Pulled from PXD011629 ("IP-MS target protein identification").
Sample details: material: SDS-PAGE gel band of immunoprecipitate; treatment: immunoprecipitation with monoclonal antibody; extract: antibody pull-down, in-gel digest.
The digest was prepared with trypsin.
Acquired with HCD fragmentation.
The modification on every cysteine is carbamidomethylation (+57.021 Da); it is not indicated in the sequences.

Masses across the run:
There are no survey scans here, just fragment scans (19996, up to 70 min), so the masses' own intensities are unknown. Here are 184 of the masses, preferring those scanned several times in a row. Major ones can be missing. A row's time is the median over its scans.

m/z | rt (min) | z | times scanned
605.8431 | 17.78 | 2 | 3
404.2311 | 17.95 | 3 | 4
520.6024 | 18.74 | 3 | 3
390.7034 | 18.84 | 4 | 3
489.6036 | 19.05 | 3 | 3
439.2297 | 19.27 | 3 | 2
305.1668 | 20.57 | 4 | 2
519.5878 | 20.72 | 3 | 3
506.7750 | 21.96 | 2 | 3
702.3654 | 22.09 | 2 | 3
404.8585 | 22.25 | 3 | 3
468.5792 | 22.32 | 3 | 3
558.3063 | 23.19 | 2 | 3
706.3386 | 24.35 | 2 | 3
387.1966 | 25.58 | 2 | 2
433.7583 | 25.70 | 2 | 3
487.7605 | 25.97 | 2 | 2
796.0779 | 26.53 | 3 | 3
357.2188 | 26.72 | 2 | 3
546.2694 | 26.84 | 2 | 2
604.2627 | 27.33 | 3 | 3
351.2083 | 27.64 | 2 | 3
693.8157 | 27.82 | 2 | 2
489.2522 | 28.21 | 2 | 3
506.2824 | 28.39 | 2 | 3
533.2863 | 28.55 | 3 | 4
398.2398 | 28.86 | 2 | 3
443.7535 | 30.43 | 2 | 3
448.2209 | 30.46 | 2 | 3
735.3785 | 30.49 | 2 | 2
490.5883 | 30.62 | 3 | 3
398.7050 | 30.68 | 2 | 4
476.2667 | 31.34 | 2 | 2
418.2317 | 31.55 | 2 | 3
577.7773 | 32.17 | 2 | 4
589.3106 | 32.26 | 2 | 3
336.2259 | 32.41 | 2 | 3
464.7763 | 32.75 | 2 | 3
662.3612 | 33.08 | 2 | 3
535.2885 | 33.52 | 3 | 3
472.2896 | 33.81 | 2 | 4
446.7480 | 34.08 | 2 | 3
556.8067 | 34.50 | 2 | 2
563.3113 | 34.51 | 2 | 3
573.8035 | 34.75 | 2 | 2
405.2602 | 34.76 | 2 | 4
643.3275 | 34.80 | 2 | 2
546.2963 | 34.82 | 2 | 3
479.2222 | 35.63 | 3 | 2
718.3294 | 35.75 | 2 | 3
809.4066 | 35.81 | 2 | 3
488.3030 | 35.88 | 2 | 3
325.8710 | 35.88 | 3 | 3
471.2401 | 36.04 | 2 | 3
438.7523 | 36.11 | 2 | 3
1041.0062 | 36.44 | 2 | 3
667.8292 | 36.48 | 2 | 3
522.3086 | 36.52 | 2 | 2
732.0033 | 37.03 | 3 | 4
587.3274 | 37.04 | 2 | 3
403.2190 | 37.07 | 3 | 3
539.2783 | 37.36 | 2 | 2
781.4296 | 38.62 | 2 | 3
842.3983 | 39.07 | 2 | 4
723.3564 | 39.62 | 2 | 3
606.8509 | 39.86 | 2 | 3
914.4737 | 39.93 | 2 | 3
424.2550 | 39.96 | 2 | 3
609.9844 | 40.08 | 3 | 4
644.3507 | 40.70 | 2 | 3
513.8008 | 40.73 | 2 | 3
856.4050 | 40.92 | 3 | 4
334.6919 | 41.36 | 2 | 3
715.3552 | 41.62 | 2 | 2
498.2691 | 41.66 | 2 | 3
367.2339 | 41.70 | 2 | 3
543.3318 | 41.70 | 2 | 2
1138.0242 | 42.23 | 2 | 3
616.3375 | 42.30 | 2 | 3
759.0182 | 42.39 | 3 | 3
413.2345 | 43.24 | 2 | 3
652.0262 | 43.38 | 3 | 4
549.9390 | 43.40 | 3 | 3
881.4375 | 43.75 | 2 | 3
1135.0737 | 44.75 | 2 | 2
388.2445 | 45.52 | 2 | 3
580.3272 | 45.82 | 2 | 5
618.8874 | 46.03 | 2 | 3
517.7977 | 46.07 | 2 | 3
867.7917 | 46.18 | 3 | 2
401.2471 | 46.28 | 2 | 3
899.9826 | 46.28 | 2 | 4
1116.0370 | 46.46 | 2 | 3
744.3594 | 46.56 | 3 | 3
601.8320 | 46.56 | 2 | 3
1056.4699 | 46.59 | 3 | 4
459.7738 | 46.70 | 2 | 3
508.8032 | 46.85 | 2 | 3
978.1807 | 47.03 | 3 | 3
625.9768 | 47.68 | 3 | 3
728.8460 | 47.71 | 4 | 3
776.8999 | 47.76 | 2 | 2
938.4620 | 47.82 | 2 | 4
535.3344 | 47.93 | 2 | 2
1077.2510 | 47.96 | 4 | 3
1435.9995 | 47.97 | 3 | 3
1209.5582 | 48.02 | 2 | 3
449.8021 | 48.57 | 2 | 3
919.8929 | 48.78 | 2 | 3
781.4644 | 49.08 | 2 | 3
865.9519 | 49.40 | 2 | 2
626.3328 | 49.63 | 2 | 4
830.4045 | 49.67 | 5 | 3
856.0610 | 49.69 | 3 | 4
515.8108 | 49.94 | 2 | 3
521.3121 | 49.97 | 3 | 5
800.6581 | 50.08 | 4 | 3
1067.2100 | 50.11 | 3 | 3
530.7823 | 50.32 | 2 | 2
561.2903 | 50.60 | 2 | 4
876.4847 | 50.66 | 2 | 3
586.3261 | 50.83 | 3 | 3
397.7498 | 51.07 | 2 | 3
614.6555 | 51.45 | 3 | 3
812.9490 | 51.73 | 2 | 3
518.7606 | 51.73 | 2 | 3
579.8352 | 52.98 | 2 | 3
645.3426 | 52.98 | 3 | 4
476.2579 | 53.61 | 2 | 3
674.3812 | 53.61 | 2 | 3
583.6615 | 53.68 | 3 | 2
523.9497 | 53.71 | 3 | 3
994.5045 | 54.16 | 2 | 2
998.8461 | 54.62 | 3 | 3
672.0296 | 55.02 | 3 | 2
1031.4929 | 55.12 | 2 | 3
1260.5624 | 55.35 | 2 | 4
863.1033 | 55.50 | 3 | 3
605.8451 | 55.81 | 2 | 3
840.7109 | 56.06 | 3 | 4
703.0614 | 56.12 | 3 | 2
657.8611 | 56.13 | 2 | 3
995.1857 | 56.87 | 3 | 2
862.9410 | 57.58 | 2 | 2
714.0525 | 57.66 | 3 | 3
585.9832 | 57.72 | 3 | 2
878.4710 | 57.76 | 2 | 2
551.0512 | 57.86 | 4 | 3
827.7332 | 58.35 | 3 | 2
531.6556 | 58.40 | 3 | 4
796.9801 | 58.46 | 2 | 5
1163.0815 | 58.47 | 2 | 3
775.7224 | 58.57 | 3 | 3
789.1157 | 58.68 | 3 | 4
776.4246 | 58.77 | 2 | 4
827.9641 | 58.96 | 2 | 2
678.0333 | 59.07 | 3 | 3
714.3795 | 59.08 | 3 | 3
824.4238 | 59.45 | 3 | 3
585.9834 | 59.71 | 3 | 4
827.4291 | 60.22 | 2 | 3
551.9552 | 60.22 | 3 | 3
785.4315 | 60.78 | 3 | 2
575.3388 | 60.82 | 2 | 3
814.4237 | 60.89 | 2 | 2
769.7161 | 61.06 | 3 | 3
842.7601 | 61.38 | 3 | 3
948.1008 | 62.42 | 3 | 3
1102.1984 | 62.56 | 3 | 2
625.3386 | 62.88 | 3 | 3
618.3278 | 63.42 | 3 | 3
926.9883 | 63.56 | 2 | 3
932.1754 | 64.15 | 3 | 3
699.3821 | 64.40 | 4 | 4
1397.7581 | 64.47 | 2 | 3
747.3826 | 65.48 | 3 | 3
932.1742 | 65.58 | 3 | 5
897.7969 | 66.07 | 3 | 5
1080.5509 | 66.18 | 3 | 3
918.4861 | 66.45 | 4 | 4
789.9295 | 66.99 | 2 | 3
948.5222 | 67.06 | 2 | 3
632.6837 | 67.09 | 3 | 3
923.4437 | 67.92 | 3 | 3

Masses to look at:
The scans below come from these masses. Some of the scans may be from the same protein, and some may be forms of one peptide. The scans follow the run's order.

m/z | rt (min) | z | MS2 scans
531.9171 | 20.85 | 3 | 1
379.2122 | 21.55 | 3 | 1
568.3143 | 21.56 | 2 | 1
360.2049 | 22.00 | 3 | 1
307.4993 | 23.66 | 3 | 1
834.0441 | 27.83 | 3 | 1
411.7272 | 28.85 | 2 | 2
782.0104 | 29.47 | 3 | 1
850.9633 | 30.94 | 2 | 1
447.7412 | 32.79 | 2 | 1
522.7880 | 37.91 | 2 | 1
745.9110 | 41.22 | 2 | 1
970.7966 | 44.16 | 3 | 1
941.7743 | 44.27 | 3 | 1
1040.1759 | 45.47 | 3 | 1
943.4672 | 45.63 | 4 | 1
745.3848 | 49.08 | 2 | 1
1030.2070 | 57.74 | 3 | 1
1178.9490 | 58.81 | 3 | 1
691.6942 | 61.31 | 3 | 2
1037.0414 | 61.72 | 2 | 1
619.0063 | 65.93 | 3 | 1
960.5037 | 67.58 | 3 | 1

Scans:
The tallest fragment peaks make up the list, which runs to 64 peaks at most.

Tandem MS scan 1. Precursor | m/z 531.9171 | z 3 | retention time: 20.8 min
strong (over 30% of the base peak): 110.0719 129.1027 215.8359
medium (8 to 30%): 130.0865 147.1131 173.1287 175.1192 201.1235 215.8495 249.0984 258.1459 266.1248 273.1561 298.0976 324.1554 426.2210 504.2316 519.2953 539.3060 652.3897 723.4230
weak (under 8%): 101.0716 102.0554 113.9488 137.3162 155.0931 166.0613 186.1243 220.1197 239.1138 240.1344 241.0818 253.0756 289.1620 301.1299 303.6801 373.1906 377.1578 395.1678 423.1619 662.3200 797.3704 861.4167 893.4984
Fragment matches: 175.12 y1 +R; 289.16 y2 +N; 426.22 y3 +H; 539.31 y4 +I; 652.39 y5 +L; 723.42 y6 +A; 298.10 b2 +CH; 893.50 y8-CH4SO; 797.37 prec 2+; 110.07 imm(H)
Sequence: CHTTHSM[Oxidation]ALIHNR
Posterior probability: 0.99
From: DNA replication licensing factor MCM4 (MCM4, P33991, Homo sapiens)

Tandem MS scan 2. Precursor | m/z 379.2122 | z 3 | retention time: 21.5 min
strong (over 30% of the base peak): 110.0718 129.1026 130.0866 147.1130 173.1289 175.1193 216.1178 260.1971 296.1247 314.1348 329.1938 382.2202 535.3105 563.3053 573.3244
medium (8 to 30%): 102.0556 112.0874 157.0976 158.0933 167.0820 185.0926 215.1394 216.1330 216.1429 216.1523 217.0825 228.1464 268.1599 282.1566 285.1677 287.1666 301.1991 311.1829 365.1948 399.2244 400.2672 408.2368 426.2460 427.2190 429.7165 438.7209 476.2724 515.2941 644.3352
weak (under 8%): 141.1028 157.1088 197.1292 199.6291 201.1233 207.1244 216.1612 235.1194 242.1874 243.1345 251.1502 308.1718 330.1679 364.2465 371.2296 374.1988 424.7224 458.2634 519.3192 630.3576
Fragment matches: 147.11 y1 +K; 260.20 y2 +L; 476.27 y4 +SE; 573.32 y5 +P; 287.17 y5 2+; 228.15 b2 +RA; 329.19 b3 +T; 426.25 b4 +P; 563.31 b5 +H; 282.16 b5 2+; 374.20 b7 2+ +PS; 438.72 b8 2+ +E; 129.10 y1-H2O; 130.09 y1-NH3; 242.19 y2-H2O; 371.23 y3-H2O; 458.26 y4-H2O; 311.18 b3-H2O; 408.24 b4-H2O; 365.19 b7-H2O 2+; 429.72 b8-H2O 2+; 301.20 a3; 535.31 a5; 157.10 int PS-CO; 167.08 int PS-H2O; 185.09 int PS; 207.12 int PH-CO; 215.14 int EL-CO; 217.08 int SE; 235.12 int PH; 243.13 int EL; 296.12 int PSE-H2O; 314.13 int PSE; 330.17 int SEL; 427.22 int PSEL; 102.06 imm(E); 110.07 imm(H); 112.09 imm(R-NH3)
Sequence: RATPHPSELK
Posterior probability: 0.99
From: Protein scribble homolog (SCRIB, Q14160, Homo sapiens)

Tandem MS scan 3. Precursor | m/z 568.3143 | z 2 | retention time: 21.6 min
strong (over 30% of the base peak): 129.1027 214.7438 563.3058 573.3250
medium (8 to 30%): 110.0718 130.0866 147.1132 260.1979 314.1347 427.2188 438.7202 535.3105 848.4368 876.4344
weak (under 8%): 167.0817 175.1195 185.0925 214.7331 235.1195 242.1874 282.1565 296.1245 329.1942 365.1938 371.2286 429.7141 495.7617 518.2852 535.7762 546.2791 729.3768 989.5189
Same neutral mass as scan 2, in a different charge state and at about the same time. Shared peaks include scan 2's b3, b5, b5 2+, b8 2+, y1, y2 and y5.
Fragment matches: 147.11 y1 +K; 260.20 y2 +L; 573.33 y5 +PSE; 329.19 b3 +RAT; 563.31 b5 +PH; 282.16 b5 2+; 876.43 b8 +PSE; 438.72 b8 2+; 989.52 b9 +L; 129.10 y1-H2O; 130.09 y1-NH3; 242.19 y2-H2O; 371.23 y3-H2O; 546.28 b5-NH3; 729.38 b7-H2O; 365.19 b7-H2O 2+; 429.71 b8-H2O 2+; 535.31 a5; 848.44 a8; 167.08 int PS-H2O; 185.09 int PS; 235.12 int PH; 296.12 int PSE-H2O; 314.13 int PSE; 427.22 int PSEL; 110.07 imm(H)
Sequence: RATPHPSELK
Posterior probability: 0.90
From: Protein scribble homolog (SCRIB, Q14160, Homo sapiens)

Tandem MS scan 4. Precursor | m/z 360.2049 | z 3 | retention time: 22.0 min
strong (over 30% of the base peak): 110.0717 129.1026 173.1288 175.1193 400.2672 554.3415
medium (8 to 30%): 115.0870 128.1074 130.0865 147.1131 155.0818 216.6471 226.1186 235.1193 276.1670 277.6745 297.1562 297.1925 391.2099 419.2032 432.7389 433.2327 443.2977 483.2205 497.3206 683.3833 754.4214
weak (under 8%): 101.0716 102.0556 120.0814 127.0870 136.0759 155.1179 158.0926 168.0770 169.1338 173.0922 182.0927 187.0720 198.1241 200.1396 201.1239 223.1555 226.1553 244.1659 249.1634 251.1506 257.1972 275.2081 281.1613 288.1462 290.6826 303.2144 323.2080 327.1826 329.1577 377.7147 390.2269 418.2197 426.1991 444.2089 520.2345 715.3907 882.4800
Fragment matches: 175.12 y1 +R; 303.21 y2 +K; 400.27 y3 +P; 497.32 y4 +P; 249.16 y4 2+; 554.34 y5 +G; 277.67 y5 2+; 683.38 y6 +E; 754.42 y7 +A; 377.71 y7 2+; 882.48 y8 +Q; 327.18 y9 3+ +P; 158.09 y1-NH3; 432.74 y8-H2O 2+; 433.23 y8-NH3 2+; 169.13 a2; 297.19 a3; 297.16 int PQA; 323.21 int PPK; 426.20 int PQAE; 483.22 int PQAEG; 101.07 imm(Q); 102.06 imm(E)
Sequence: VPQAEGPPKR
Posterior probability: 0.99
From: Protein scribble homolog (SCRIB, Q14160, Homo sapiens)

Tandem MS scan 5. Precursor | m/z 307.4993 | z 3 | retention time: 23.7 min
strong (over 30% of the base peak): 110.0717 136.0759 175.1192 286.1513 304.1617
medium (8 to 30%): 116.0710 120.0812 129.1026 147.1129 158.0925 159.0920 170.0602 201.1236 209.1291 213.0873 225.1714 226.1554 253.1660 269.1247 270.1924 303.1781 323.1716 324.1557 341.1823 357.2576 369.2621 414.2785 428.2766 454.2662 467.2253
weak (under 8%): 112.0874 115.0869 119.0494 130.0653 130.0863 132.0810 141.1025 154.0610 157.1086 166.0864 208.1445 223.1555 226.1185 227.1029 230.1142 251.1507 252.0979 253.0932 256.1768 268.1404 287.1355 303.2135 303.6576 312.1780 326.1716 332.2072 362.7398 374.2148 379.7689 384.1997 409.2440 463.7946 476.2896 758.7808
Fragment matches: 175.12 y1 +R; 304.16 y2 +E; 467.23 y3 +Y; 226.16 b2 +KP; 341.18 b3 +D; 454.27 b4 +I; 157.11 y1-H2O; 158.09 y1-NH3; 286.15 y2-H2O; 287.14 y2-NH3; 208.14 b2-H2O; 209.13 b2-NH3; 323.17 b3-H2O; 324.16 b3-NH3; 213.09 int PD; 326.17 int PDI; 112.09 imm(R-NH3); 136.08 imm(Y)
Sequence: KPDIYER
Posterior probability: 0.99
From: DNA replication licensing factor MCM4 (MCM4, P33991, Homo sapiens)

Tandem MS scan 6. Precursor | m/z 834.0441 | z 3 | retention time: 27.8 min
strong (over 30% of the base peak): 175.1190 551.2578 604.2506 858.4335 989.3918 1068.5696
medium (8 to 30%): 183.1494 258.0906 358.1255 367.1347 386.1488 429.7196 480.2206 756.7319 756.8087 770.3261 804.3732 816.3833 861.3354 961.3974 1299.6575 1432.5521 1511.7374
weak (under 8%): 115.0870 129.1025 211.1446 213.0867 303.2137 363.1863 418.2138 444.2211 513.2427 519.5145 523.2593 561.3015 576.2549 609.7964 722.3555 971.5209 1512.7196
Fragment matches: 175.12 y1 +R; 303.21 y2 +K; 561.30 y4 +EE; 858.43 y7 +PAE; 429.72 y7 2+; 971.52 y8 +L; 1068.57 y9 +P; 1299.66 y12 +SGS; 1511.74 y14 +PD; 444.22 b4; 604.25 b5 +C; 861.34 b7 +PC; 989.39 b8 +Q; 1432.55 b13; 576.25 a5; 961.40 a8; 183.15 int PL-CO; 211.14 int PL; 213.09 int PD; 258.09 int CP; 386.15 int PCQ
Sequence: RSEACPCQPDSGSPLPAEEEKR
Posterior probability: 0.99
From: Protein scribble homolog (SCRIB, Q14160, Homo sapiens)

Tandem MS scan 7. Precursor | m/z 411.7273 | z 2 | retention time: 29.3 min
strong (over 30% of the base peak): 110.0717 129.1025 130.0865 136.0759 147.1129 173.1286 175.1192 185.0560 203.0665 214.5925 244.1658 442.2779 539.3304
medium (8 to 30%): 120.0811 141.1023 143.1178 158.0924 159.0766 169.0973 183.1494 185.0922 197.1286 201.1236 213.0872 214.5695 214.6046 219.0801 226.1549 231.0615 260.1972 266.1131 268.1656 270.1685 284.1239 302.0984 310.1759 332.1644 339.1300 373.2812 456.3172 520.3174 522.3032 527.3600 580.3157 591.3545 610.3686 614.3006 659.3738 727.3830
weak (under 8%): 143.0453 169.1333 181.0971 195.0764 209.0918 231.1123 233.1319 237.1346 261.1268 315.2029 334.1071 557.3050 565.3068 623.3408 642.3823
Fragment matches: 175.12 y1 +R; 442.28 y4 +PGL; 539.33 y5 +P; 270.17 y5 2+; 610.37 y6 +A; 213.09 b2 +DP; 284.12 b3 +A; 158.09 y1-NH3; 522.30 y5-NH3; 195.08 b2-H2O; 266.11 b3-H2O; 185.09 a2; 268.17 int PGL
Sequence: DPAPPGLR
Posterior probability: 0.95
From: Protein scribble homolog (SCRIB, Q14160, Homo sapiens)
Probably co-isolated: DDAM[Oxidation]LLK [z=2] - 147.11 y1; 231.06 b2; 260.20 y2; 302.10 b3; 373.28 y3; 520.32 y4; 591.35 y5

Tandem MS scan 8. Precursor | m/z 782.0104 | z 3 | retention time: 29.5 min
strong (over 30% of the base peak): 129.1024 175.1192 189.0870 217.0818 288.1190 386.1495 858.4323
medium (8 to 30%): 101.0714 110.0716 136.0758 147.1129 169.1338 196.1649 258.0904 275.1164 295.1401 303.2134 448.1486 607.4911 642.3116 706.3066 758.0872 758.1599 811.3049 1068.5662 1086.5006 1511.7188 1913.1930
Compared with scan 6, this peptide measures about 156.10 Da lighter. Shared peaks include that scan's y1, y2, y7, y9 and y14. Moved by the same mass: that scan's b4 to 288.12 (b3 here), b5 to 448.15 (b4 here).
Fragment matches: 175.12 y1 +R; 303.21 y2 +K; 858.43 y7; 1068.57 y9 +PL; 1511.72 y14; 217.08 b2 +SE; 288.12 b3 +A; 448.15 b4 +C; 189.09 a2; 258.09 int CP; 386.15 int PCQ; 101.07 imm(Q)
Sequence: SEACPCQPDSGSPLPAEEEKR
Posterior probability: 0.90
From: Protein scribble homolog (SCRIB, Q14160, Homo sapiens)

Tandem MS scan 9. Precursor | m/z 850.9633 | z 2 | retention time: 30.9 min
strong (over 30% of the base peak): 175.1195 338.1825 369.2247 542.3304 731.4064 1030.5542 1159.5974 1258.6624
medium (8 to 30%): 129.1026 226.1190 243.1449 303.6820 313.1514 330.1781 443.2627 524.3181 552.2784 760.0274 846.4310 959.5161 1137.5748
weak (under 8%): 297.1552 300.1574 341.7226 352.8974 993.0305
Fragment matches: 175.12 y1 +R; 731.41 y6; 846.43 y7 +D; 959.52 y8 +I; 1030.55 y9 +A; 1159.60 y10 +E; 1258.66 y11 +V; 443.26 b4; 542.33 b5 +V; 297.16 b3-H2O; 524.32 b5-H2O; 243.14 int NK; 300.16 int VEA; 330.18 int SNK
Sequence: LSNKVEAIDVEEAKR
Posterior probability: 0.99
From: DNA replication licensing factor MCM4 (MCM4, P33991, Homo sapiens)

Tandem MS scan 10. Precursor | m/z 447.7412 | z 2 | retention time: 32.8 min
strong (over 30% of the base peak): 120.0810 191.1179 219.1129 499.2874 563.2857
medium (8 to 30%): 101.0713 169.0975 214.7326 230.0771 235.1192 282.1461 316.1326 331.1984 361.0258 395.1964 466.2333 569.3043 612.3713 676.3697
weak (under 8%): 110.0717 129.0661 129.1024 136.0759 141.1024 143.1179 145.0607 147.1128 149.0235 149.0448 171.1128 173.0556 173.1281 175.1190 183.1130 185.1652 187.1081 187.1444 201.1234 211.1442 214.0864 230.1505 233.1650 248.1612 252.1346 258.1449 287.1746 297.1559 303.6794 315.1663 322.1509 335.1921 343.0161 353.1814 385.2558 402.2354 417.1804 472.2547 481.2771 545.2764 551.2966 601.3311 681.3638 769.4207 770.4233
Fragment matches: 147.11 y1 +K; 248.16 y2 +T; 395.20 y3 +M[Oxidation]; 466.23 y4 +A; 563.29 y5 +P; 282.15 y5 2+; 676.37 y6 +L; 219.11 b2 +AF; 129.10 y1-H2O; 230.15 y2-H2O; 331.20 y3-CH4SO; 402.24 y4-CH4SO; 499.29 y5-CH4SO; 545.28 y5-H2O; 612.37 y6-CH4SO; 191.12 a2; 141.10 int PA-CO; 169.10 int PA; 211.14 int LP; 316.13 int PAM[Oxidation]; 417.18 int PAM[Oxidation]T; 120.08 imm(F)
Sequence: AFLPAM[Oxidation]TK
Posterior probability: 0.99
From: Estradiol 17-beta-dehydrogenase 11 (HSD17B11, Q8NBQ5, Homo sapiens)
Probably co-isolated: GAVDGGLSIPHSTK [z=3] - 129.07 b2; 335.19 y3; 472.25 y4; 569.30 y5; 769.42 y7

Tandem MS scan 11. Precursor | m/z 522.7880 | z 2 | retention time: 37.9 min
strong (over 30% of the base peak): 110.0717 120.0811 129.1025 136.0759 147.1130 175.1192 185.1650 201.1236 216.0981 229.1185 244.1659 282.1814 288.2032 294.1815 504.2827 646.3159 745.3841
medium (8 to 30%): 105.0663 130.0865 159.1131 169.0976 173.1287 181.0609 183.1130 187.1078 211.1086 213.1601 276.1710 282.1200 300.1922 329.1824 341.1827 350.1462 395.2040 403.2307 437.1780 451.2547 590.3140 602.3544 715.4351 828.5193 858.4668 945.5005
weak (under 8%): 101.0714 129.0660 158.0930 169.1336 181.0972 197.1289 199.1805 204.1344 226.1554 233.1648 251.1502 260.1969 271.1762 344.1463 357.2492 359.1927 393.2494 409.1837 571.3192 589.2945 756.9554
Fragment matches: 175.12 y1 +R; 288.20 y2 +L; 403.23 y3 +D; 589.29 y5 +AD; 646.32 y6 +G; 745.38 y7 +V; 858.47 y8 +L; 945.50 y9 +S; 187.11 b2 +VS; 300.19 b3 +L; 158.09 y1-NH3; 271.18 y2-NH3; 169.10 b2-H2O; 282.18 b3-H2O; 159.11 a2; 344.15 int DDL
Sequence: VSLVGADDLR
Posterior probability: 0.99
From: Protein scribble homolog (SCRIB, Q14160, Homo sapiens)

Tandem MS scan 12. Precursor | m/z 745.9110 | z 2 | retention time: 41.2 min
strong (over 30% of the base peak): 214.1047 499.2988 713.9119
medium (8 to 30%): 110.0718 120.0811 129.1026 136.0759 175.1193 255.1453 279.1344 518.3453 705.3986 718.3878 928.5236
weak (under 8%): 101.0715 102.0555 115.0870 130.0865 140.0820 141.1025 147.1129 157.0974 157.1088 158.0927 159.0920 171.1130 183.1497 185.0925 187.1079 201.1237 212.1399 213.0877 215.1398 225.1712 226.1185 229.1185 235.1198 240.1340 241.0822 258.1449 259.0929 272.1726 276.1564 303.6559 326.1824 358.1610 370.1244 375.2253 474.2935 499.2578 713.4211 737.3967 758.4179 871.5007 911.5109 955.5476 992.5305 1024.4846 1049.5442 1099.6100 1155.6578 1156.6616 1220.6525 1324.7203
Fragment matches: 175.12 y1 +R; 272.17 y2 +P; 499.30 y5 +GVA; 992.53 b8; 1049.54 b9 +G; 157.11 y1-H2O; 158.09 y1-NH3; 255.15 y2-NH3; 326.18 y3-NH3; 928.52 b8-CH4SO; 1155.66 b11-CH4SO; 713.91 prec-CH4SO 2+; 737.40 prec-NH3 2+; 136.08 imm(Y); 1156.66 b11-CH4SO isotope
Sequence: RLLYM[Oxidation]AIDGVAPR
Posterior probability: 0.90
From: 5'-3' exoribonuclease 2 (XRN2, Q9H0D6, Homo sapiens)

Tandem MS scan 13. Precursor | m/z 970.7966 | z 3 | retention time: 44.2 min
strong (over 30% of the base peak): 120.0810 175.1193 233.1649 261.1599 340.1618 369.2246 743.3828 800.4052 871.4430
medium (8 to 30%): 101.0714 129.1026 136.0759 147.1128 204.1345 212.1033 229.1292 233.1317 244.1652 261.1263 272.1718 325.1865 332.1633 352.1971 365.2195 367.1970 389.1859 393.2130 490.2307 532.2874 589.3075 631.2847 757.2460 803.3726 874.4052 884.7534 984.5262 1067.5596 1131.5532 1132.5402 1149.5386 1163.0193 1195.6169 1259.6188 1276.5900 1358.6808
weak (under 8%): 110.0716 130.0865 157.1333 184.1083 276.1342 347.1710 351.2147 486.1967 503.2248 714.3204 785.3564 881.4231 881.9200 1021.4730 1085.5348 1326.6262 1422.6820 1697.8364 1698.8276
Fragment matches: 175.12 y1 +R; 272.17 y2 +P; 369.22 y3 +P; 532.29 y4 +Y; 589.31 y5 +G; 743.38 y7 +PG; 800.41 y8 +G; 871.44 y9 +A; 984.53 y10 +L; 1131.55 y11 +M[Oxidation]; 1259.62 y12 +Q; 1422.68 y13 +Y; 881.42 y16 2+ +PNQ; 261.13 b2 +M[Oxidation]L; 389.19 b3 +Q; 490.23 b4 +T; 803.37 b7 +QNA; 874.41 b8 +A; 1021.47 b9 +F; 1149.54 b10 +Q; 351.21 y3-H2O; 352.20 y3-NH3; 1067.56 y11-CH4SO; 1195.62 y12-CH4SO; 1358.68 y13-CH4SO; 1697.84 y16-CH4SO; 325.19 b3-CH4SO; 714.32 b6-H2O; 785.36 b7-H2O; 1085.53 b10-CH4SO; 233.13 a2; 184.11 int PN-CO; 212.10 int PN; 276.13 int FQ; 332.16 int M[Oxidation]LA; 340.16 int QPN; 347.17 int AFQ; 503.22 int PNQY; 631.28 int PNQYQ; 101.07 imm(Q); 120.08 imm(F); 136.08 imm(Y); 881.92 y16 2+ isotope; 1698.83 y16-CH4SO isotope
Sequence: M[Oxidation]LQTQNAAFQPNQYQM[Oxidation]LAGPGGYPPR
Posterior probability: 0.99
From: 5'-3' exoribonuclease 2 (XRN2, Q9H0D6, Homo sapiens)

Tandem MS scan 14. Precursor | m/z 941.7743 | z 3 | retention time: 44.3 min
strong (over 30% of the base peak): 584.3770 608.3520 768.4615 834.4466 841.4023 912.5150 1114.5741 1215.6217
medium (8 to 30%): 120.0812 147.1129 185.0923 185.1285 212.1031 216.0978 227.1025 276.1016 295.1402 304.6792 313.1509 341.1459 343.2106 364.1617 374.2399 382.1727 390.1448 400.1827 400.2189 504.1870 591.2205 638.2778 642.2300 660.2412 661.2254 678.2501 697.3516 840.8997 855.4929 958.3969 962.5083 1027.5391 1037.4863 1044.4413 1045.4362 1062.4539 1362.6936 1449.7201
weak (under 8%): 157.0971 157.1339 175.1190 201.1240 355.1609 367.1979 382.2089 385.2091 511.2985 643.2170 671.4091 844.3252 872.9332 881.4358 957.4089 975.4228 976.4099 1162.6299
Fragment matches: 147.11 y1 +K; 374.24 y4 +GGI; 584.38 y6 +PL; 671.41 y7 +S; 768.46 y8 +P; 855.49 y9 +S; 912.52 y10 +G; 1027.54 y11 +D; 1114.57 y12 +S; 1215.62 y13 +T; 1362.69 y14 +F; 1449.72 y15 +S; 881.44 y18 2+ +PNT; 276.10 b2 +M[Oxidation]Q; 390.14 b3 +N; 504.19 b4 +N; 591.22 b5 +S; 678.25 b6 +S; 975.42 b9 +PSI; 1062.45 b10 +S; 212.10 b2-CH4SO; 660.24 b6-H2O; 661.23 b6-NH3; 844.33 b8-H2O; 957.41 b9-H2O; 958.40 b9-NH3; 1044.44 b10-H2O; 157.10 int SP-CO; 185.09 int SP; 201.12 int SI; 216.10 int NT; 295.14 int PNT-H2O; 313.15 int PNT; 385.21 int SPSI; 400.18 int SPNT; 120.08 imm(F); 1045.44 b10-H2O isotope
Sequence: M[Oxidation]QNNSSPSISPNTSFTSDGSPSPLGGIK
Posterior probability: 0.99
From: 5'-3' exoribonuclease 2 (XRN2, Q9H0D6, Homo sapiens)

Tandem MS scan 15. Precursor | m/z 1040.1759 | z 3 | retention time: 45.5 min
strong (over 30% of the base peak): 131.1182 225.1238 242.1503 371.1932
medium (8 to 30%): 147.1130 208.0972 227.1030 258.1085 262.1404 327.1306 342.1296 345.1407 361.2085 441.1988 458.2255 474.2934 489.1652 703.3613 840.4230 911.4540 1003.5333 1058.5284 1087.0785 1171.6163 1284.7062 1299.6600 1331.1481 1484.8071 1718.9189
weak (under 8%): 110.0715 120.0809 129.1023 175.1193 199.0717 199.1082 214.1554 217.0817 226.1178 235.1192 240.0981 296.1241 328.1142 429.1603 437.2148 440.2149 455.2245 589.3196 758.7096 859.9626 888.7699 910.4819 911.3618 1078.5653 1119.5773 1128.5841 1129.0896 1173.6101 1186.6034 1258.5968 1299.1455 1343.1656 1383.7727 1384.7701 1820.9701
Fragment matches: 147.11 y1 +K; 262.14 y2 +D; 361.21 y3 +V; 474.29 y4 +L; 589.32 y5 +D; 703.36 y6 +N; 840.42 y7 +H; 911.45 y8 +A; 1058.53 y9 +F; 1171.62 y10 +L; 1284.71 y11 +I; 1383.77 y12 +V; 1484.81 y13 +T; 1718.92 y15 +PH; 859.96 y15 2+; 910.48 y16 2+ +T; 1087.08 y20 2+; 1331.15 y24 2+; 242.15 b2 +LQ; 371.19 b3 +E; 458.23 b4 +S; 129.10 y1-H2O; 1078.57 y20-NH3 2+; 225.12 b2-NH3; 440.21 b4-H2O; 441.20 b4-NH3; 214.16 a2; 199.07 int ES-H2O; 199.11 int TP; 217.08 int ES; 226.12 int PAG; 227.10 int PE; 235.12 int PH; 240.10 int QE-H2O; 258.11 int QE; 327.13 int QES-H2O; 342.13 int PED; 345.14 int QES; 429.16 int SPED; 437.21 int TPHT; 455.22 int PAGQT; 489.17 int PEDM[Oxidation]; 110.07 imm(H); 120.08 imm(F); 1384.77 y12 isotope
Sequence: LQESPEDM[Oxidation]PAGQTPHTVILFAHNDLVDK
Posterior probability: 0.99
From: DNA replication licensing factor MCM4 (MCM4, P33991, Homo sapiens)

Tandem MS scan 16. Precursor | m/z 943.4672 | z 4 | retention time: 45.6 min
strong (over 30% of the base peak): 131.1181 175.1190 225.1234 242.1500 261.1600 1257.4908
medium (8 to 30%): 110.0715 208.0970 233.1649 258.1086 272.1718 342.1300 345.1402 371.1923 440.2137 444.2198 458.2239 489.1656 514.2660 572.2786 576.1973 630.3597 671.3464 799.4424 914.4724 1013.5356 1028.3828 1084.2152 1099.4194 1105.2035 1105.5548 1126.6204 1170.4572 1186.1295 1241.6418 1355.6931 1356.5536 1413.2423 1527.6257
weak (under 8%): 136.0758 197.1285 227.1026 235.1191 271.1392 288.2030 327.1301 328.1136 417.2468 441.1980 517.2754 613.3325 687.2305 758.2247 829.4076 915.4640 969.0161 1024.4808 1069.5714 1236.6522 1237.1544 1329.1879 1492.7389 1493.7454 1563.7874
Relative to scan 15, this peptide measures about 652.33 Da heavier. Shared peaks include that scan's b2, b3 and b4. Moved by the same mass: scan 15's y1 to 799.44 (y7 here), y2 to 914.47 (y8 here), y3 to 1013.54 (y9 here), y4 to 1126.62 (y10 here), y5 to 1241.64 (y11 here).
Fragment matches: 175.12 y1 +R; 444.22 y4 +PGD; 572.28 y5 +Q; 671.35 y6 +V; 799.44 y7 +K; 914.47 y8 +D; 1013.54 y9 +V; 1126.62 y10 +L; 1241.64 y11 +D; 1355.69 y12 +N; 1492.74 y13 +H; 1563.79 y14 +A; 969.02 y17 2+ +ILF; 1186.13 y21 2+; 1236.65 y22 2+ +T; 1329.19 y24 2+ +GQ; 1413.24 y26 2+ +PA; 1105.20 y30 3+; 242.15 b2 +LQ; 371.19 b3 +E; 458.22 b4 +S; 225.12 b2-NH3; 440.21 b4-H2O; 441.20 b4-NH3; 227.10 int PE; 233.16 int LF-CO; 235.12 int PH; 258.11 int QE; 261.16 int LF; 327.13 int QES-H2O; 342.13 int PED; 345.14 int QES; 489.17 int PEDM[Oxidation]; 110.07 imm(H); 1237.15 y22 2+ isotope; 1493.75 y13 isotope
Sequence: LQESPEDM[Oxidation]PAGQTPHTVILFAHNDLVDKVQPGDR
Posterior probability: 0.99
From: DNA replication licensing factor MCM4 (MCM4, P33991, Homo sapiens)

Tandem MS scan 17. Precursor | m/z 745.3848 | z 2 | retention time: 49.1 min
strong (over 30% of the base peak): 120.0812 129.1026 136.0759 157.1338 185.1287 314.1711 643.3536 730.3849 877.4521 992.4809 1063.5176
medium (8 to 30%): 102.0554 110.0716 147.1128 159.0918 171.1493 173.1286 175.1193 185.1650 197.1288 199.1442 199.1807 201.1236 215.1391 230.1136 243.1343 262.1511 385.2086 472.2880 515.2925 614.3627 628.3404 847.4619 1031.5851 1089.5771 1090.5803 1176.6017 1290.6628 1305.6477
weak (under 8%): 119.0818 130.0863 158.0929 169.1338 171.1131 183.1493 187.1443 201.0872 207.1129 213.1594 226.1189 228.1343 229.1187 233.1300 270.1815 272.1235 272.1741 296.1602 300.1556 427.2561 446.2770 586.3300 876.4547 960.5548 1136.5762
Fragment matches: 175.12 y1 +R; 262.15 y2 +S; 472.29 y4 +PL; 586.33 y5 +N; 643.35 y6 +G; 730.38 y7 +S; 877.45 y8 +F; 992.48 y9 +D; 1063.52 y10 +A; 1176.60 y11 +I; 1305.65 y12 +E; 185.13 b2 +AL; 314.17 b3 +E; 427.26 b4 +I; 158.09 y1-NH3; 296.16 b3-H2O; 157.13 a2; 173.13 int LS-CO; 201.12 int LS; 215.14 int LE-CO; 243.13 int LE; 300.16 int IAD; 102.06 imm(E); 120.08 imm(F)
Sequence: ALEIADFSGNPLSR
Posterior probability: 0.99
From: Protein scribble homolog (SCRIB, Q14160, Homo sapiens)

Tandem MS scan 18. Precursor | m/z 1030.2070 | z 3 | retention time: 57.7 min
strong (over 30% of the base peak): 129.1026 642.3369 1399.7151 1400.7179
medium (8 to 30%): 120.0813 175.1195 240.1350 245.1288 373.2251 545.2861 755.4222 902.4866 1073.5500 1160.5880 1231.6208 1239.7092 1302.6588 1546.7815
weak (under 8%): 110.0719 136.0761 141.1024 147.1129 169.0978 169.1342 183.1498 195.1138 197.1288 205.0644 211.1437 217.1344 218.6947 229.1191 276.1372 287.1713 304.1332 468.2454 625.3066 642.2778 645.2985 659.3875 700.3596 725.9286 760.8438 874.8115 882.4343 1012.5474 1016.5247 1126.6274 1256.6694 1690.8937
Fragment matches: 175.12 y1 +R; 545.29 y4 +PSW; 642.34 y5 +P; 755.42 y6 +L; 902.49 y7 +F; 1016.52 y8 +N; 1073.55 y9 +G; 1160.59 y10 +S; 1231.62 y11 +A; 1302.66 y12 +A; 1399.72 y13 +P; 700.36 y13 2+; 1546.78 y14 +F; 287.17 b3 +GTK; 659.39 b6 +PFK; 1126.63 b10; 1239.71 b11 +L; 625.31 y5-NH3; 141.10 int PA-CO; 169.10 int PA; 183.15 int PL-CO; 195.11 int PP; 205.06 int M[Oxidation]G; 211.14 int PL; 217.13 int PF-CO; 240.14 int PAA; 245.13 int PF; 304.13 int M[Oxidation]GV; 373.23 int KPF; 468.25 int PLEQ; 120.08 imm(F); 1400.72 y13 isotope
Sequence: GTKPFKPLEQLM[Oxidation]GVFPAASGNFLPPSWR
Posterior probability: 0.99
From: 5'-3' exoribonuclease 2 (XRN2, Q9H0D6, Homo sapiens)

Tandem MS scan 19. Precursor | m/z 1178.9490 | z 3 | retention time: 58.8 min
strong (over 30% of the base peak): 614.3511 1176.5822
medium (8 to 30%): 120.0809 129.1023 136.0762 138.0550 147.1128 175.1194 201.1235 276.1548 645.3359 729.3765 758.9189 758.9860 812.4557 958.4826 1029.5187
Fragment matches: 147.11 y1 +K; 276.15 y2 +E; 614.35 y5 +PQI; 729.38 y6 +D; 958.48 y8 +TQ; 1029.52 y9 +A; 1176.58 y10 +F; 645.34 y11 2+ +L; 812.46 b8; 129.10 y1-H2O; 201.12 int SI; 120.08 imm(F); 136.08 imm(Y)
Sequence: VKAEIGDVSILVNNAGVVYTSDLFATQDPQIEK picked at isotope +1
Posterior probability: 0.70
Close rivals: VKAEIGDVSILVN[Deamidated]NAGVVYTSDLFATQDPQIEK (prob. 0.10); VKAEIGDVSILVNN[Deamidated]AGVVYTSDLFATQDPQIEK (prob. 0.10)
A deamidated peptide is hard to tell from a heavier isotope of the unmodified one.
From: Estradiol 17-beta-dehydrogenase 11 (HSD17B11, Q8NBQ5, Homo sapiens)

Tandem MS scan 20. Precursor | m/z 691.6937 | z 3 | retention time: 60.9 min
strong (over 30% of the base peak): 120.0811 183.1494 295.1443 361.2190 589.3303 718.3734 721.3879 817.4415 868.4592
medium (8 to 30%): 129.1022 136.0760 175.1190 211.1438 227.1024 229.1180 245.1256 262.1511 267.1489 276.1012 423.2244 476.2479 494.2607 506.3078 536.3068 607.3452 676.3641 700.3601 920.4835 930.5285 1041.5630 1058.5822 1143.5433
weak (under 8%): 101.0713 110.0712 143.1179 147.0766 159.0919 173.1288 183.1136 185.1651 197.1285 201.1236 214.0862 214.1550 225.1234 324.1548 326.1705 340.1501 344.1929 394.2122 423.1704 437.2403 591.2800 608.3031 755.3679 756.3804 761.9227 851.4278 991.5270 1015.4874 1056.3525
Fragment matches: 175.12 y1 +R; 262.15 y2 +S; 361.22 y3 +V; 476.25 y4 +D; 589.33 y5 +L; 718.37 y6 +E; 817.44 y7 +V; 930.53 y8 +L; 1058.58 y9 +Q; 211.14 b2 +LP; 437.24 b4 +PE; 536.31 b5 +V; 607.35 b6 +A; 721.39 b7 +N; 868.46 b8 +F; 1015.49 b9 +M[Oxidation]; 1143.54 b10 +Q; 245.13 y2-NH3; 344.19 y3-NH3; 700.36 y6-H2O; 1041.56 y9-NH3; 851.43 b8-NH3; 183.15 a2; 201.12 int EV-CO; 227.10 int PE; 229.12 int EV; 276.10 int M[Oxidation]Q; 324.15 int PPE; 326.17 int PEV; 423.17 int FM[Oxidation]Q; 423.22 int PPEV; 494.26 int PPEVA; 608.30 int PPEVAN; 101.07 imm(Q); 120.08 imm(F)
Sequence: LPPEVANFM[Oxidation]QLVELDVSR
Posterior probability: 0.99
From: Protein scribble homolog (SCRIB, Q14160, Homo sapiens)

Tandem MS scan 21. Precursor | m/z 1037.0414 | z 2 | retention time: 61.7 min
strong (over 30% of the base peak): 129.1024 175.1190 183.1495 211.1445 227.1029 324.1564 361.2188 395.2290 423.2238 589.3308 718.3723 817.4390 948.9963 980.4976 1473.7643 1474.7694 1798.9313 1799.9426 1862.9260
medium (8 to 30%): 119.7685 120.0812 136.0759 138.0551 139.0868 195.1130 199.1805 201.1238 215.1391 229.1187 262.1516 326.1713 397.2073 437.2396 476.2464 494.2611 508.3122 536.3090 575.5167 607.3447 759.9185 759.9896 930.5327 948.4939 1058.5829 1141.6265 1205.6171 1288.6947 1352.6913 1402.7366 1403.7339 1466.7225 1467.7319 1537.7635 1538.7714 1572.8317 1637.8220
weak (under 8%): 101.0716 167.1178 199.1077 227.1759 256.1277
Same neutral mass as scan 20, in a different charge state. Recurring here: that scan's y2, y3, y4, y5, y6, y7, y8 and y9.
Fragment matches: 175.12 y1 +R; 262.15 y2 +S; 361.22 y3 +V; 476.25 y4 +D; 589.33 y5 +L; 718.37 y6 +E; 817.44 y7 +V; 930.53 y8 +L; 1058.58 y9 +Q; 1205.62 y10 +M[Oxidation]; 1352.69 y11 +F; 1466.72 y12 +N; 1537.76 y13 +A; 1862.93 y16 +PEV; 980.50 y17 2+ +P; 211.14 b2 +LP; 437.24 b4 +PE; 536.31 b5 +V; 607.34 b6 +A; 1141.63 y10-CH4SO; 1288.69 y11-CH4SO; 1402.74 y12-CH4SO; 1473.76 y13-CH4SO; 1572.83 y14-CH4SO; 1798.93 y16-CH4SO; 948.49 y17-CH4SO 2+; 1467.73 b13-NH3; 183.15 a2; 508.31 a5; 167.12 int PP-CO; 195.11 int PP; 199.11 int PE-CO; 201.12 int EV-CO; 227.10 int PE; 229.12 int EV; 324.16 int PPE; 326.17 int PEV; 397.21 int PEVA; 423.22 int PPEV; 494.26 int PPEVA; 101.07 imm(Q); 120.08 imm(F); 1403.73 y12-CH4SO isotope; 1474.77 y13-CH4SO isotope; 1538.77 y13 isotope; 1799.94 y16-CH4SO isotope
Sequence: LPPEVANFM[Oxidation]QLVELDVSR
Posterior probability: 0.99
From: Protein scribble homolog (SCRIB, Q14160, Homo sapiens)

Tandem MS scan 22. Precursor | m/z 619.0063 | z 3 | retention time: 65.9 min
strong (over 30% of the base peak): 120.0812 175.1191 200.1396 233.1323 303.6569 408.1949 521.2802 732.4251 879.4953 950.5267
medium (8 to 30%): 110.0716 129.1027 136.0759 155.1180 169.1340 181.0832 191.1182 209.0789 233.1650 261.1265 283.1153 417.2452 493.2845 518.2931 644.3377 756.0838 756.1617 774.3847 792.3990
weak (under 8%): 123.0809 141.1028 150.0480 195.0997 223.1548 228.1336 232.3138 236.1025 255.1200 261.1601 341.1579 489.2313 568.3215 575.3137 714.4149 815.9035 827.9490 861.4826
Fragment matches: 175.12 y1 +R; 417.25 y3 +LE; 518.29 y4 +T; 732.43 y6 +LT; 879.50 y7 +F; 950.53 y8 +A; 261.13 b2 +M[Oxidation]I; 408.19 b3 +F; 521.28 b4 +I; 792.40 b7 +PSS; 714.41 y6-H2O; 861.48 y7-H2O; 774.38 b7-H2O; 233.13 a2; 493.28 a4; 233.17 int IF-CO; 261.16 int IF; 120.08 imm(F)
Sequence: M[Oxidation]IFIPSSIAFLTTLER
Posterior probability: 0.99
From: Estradiol 17-beta-dehydrogenase 11 (HSD17B11, Q8NBQ5, Homo sapiens)

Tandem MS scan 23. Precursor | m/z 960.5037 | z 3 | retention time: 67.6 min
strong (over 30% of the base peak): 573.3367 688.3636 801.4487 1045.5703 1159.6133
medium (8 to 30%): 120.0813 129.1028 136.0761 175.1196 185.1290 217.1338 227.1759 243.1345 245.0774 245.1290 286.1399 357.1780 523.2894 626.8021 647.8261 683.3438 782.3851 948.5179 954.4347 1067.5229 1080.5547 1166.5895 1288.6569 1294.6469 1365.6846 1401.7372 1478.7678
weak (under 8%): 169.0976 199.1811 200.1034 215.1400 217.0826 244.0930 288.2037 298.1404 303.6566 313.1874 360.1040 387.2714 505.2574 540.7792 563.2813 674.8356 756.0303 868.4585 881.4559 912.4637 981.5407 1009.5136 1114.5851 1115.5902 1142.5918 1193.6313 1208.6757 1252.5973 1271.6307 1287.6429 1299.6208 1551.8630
Fragment matches: 175.12 y1 +R; 1080.55 y10; 540.78 y10 2+; 1193.63 y11 +L; 912.46 b7; 1009.51 b8 +P; 505.26 b8 2+; 1252.60 b11 +GAD; 626.80 b11 2+; 1365.68 b12 +L; 683.34 b12 2+; 674.84 b12-NH3 2+; 136.08 imm(Y)
Sequence: LNHVRYEPGADLHALLASSVAKNTM[Oxidation]R
Posterior probability: 0.90
From: ATP-dependent DNA helicase (pif1_119, A0A3L6EP42, Zea mays)

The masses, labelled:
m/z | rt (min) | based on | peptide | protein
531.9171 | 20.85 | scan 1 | CHTTHSM[Oxidation]ALIHNR | MCM4
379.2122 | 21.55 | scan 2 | RATPHPSELK | SCRIB
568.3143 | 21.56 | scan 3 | RATPHPSELK | SCRIB
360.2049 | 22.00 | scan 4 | VPQAEGPPKR | SCRIB
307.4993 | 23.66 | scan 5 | KPDIYER | MCM4
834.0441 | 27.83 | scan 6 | RSEACPCQPDSGSPLPAEEEKR | SCRIB
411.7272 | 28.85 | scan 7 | DPAPPGLR | SCRIB
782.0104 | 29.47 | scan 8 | SEACPCQPDSGSPLPAEEEKR | SCRIB
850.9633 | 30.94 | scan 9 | LSNKVEAIDVEEAKR | MCM4
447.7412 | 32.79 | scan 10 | AFLPAM[Oxidation]TK | HSD17B11
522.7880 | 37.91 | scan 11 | VSLVGADDLR | SCRIB
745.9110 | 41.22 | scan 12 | RLLYM[Oxidation]AIDGVAPR | XRN2
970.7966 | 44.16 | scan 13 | M[Oxidation]LQTQNAAFQPNQYQM[Oxidation]LAGPGGYPPR | XRN2
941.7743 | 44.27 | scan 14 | M[Oxidation]QNNSSPSISPNTSFTSDGSPSPLGGIK | XRN2
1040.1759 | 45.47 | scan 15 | LQESPEDM[Oxidation]PAGQTPHTVILFAHNDLVDK | MCM4
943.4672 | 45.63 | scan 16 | LQESPEDM[Oxidation]PAGQTPHTVILFAHNDLVDKVQPGDR | MCM4
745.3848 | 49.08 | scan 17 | ALEIADFSGNPLSR | SCRIB
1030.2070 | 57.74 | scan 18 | GTKPFKPLEQLM[Oxidation]GVFPAASGNFLPPSWR | XRN2
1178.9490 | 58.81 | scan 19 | VKAEIGDVSILVNNAGVVYTSDLFATQDPQIEK picked at isotope +1 (uncertain) | HSD17B11
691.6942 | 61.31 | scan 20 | LPPEVANFM[Oxidation]QLVELDVSR | SCRIB
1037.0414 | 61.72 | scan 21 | LPPEVANFM[Oxidation]QLVELDVSR | SCRIB
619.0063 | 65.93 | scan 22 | M[Oxidation]IFIPSSIAFLTTLER | HSD17B11
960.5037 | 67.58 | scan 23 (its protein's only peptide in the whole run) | LNHVRYEPGADLHALLASSVAKNTM[Oxidation]R | ATP-dependent DNA helicase (A0A3L6EP42) (rests on one peptide)

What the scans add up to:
- Scans 1, 5, 9, 15 and 16: 5 peptides of DNA replication licensing factor MCM4 (MCM4, P33991, Homo sapiens). These scans cover residues 331-343, 354-387, 455-461 and 749-763 of its 863 residues.
- Scans 2, 3, 4, 6, 7, 8, 11, 17, 20 and 21: 8 peptides of Protein scribble homolog (SCRIB, Q14160, Homo sapiens). These scans cover residues 74-91, 106-119, 473-482, 492-513, 1092-1099 and 1367-1386 of its 1655 residues.
- Scans 10, 19 and 22: 3 peptides of Estradiol 17-beta-dehydrogenase 11 (HSD17B11, Q8NBQ5, Homo sapiens). These scans cover residues 107-139, 154-161 and 256-271 of its 300 residues.
- Scans 12, 13, 14 and 18: 4 peptides of 5'-3' exoribonuclease 2 (XRN2, Q9H0D6, Homo sapiens). These scans cover residues 96-108, 466-493, 588-615 and 896-921 of its 950 residues.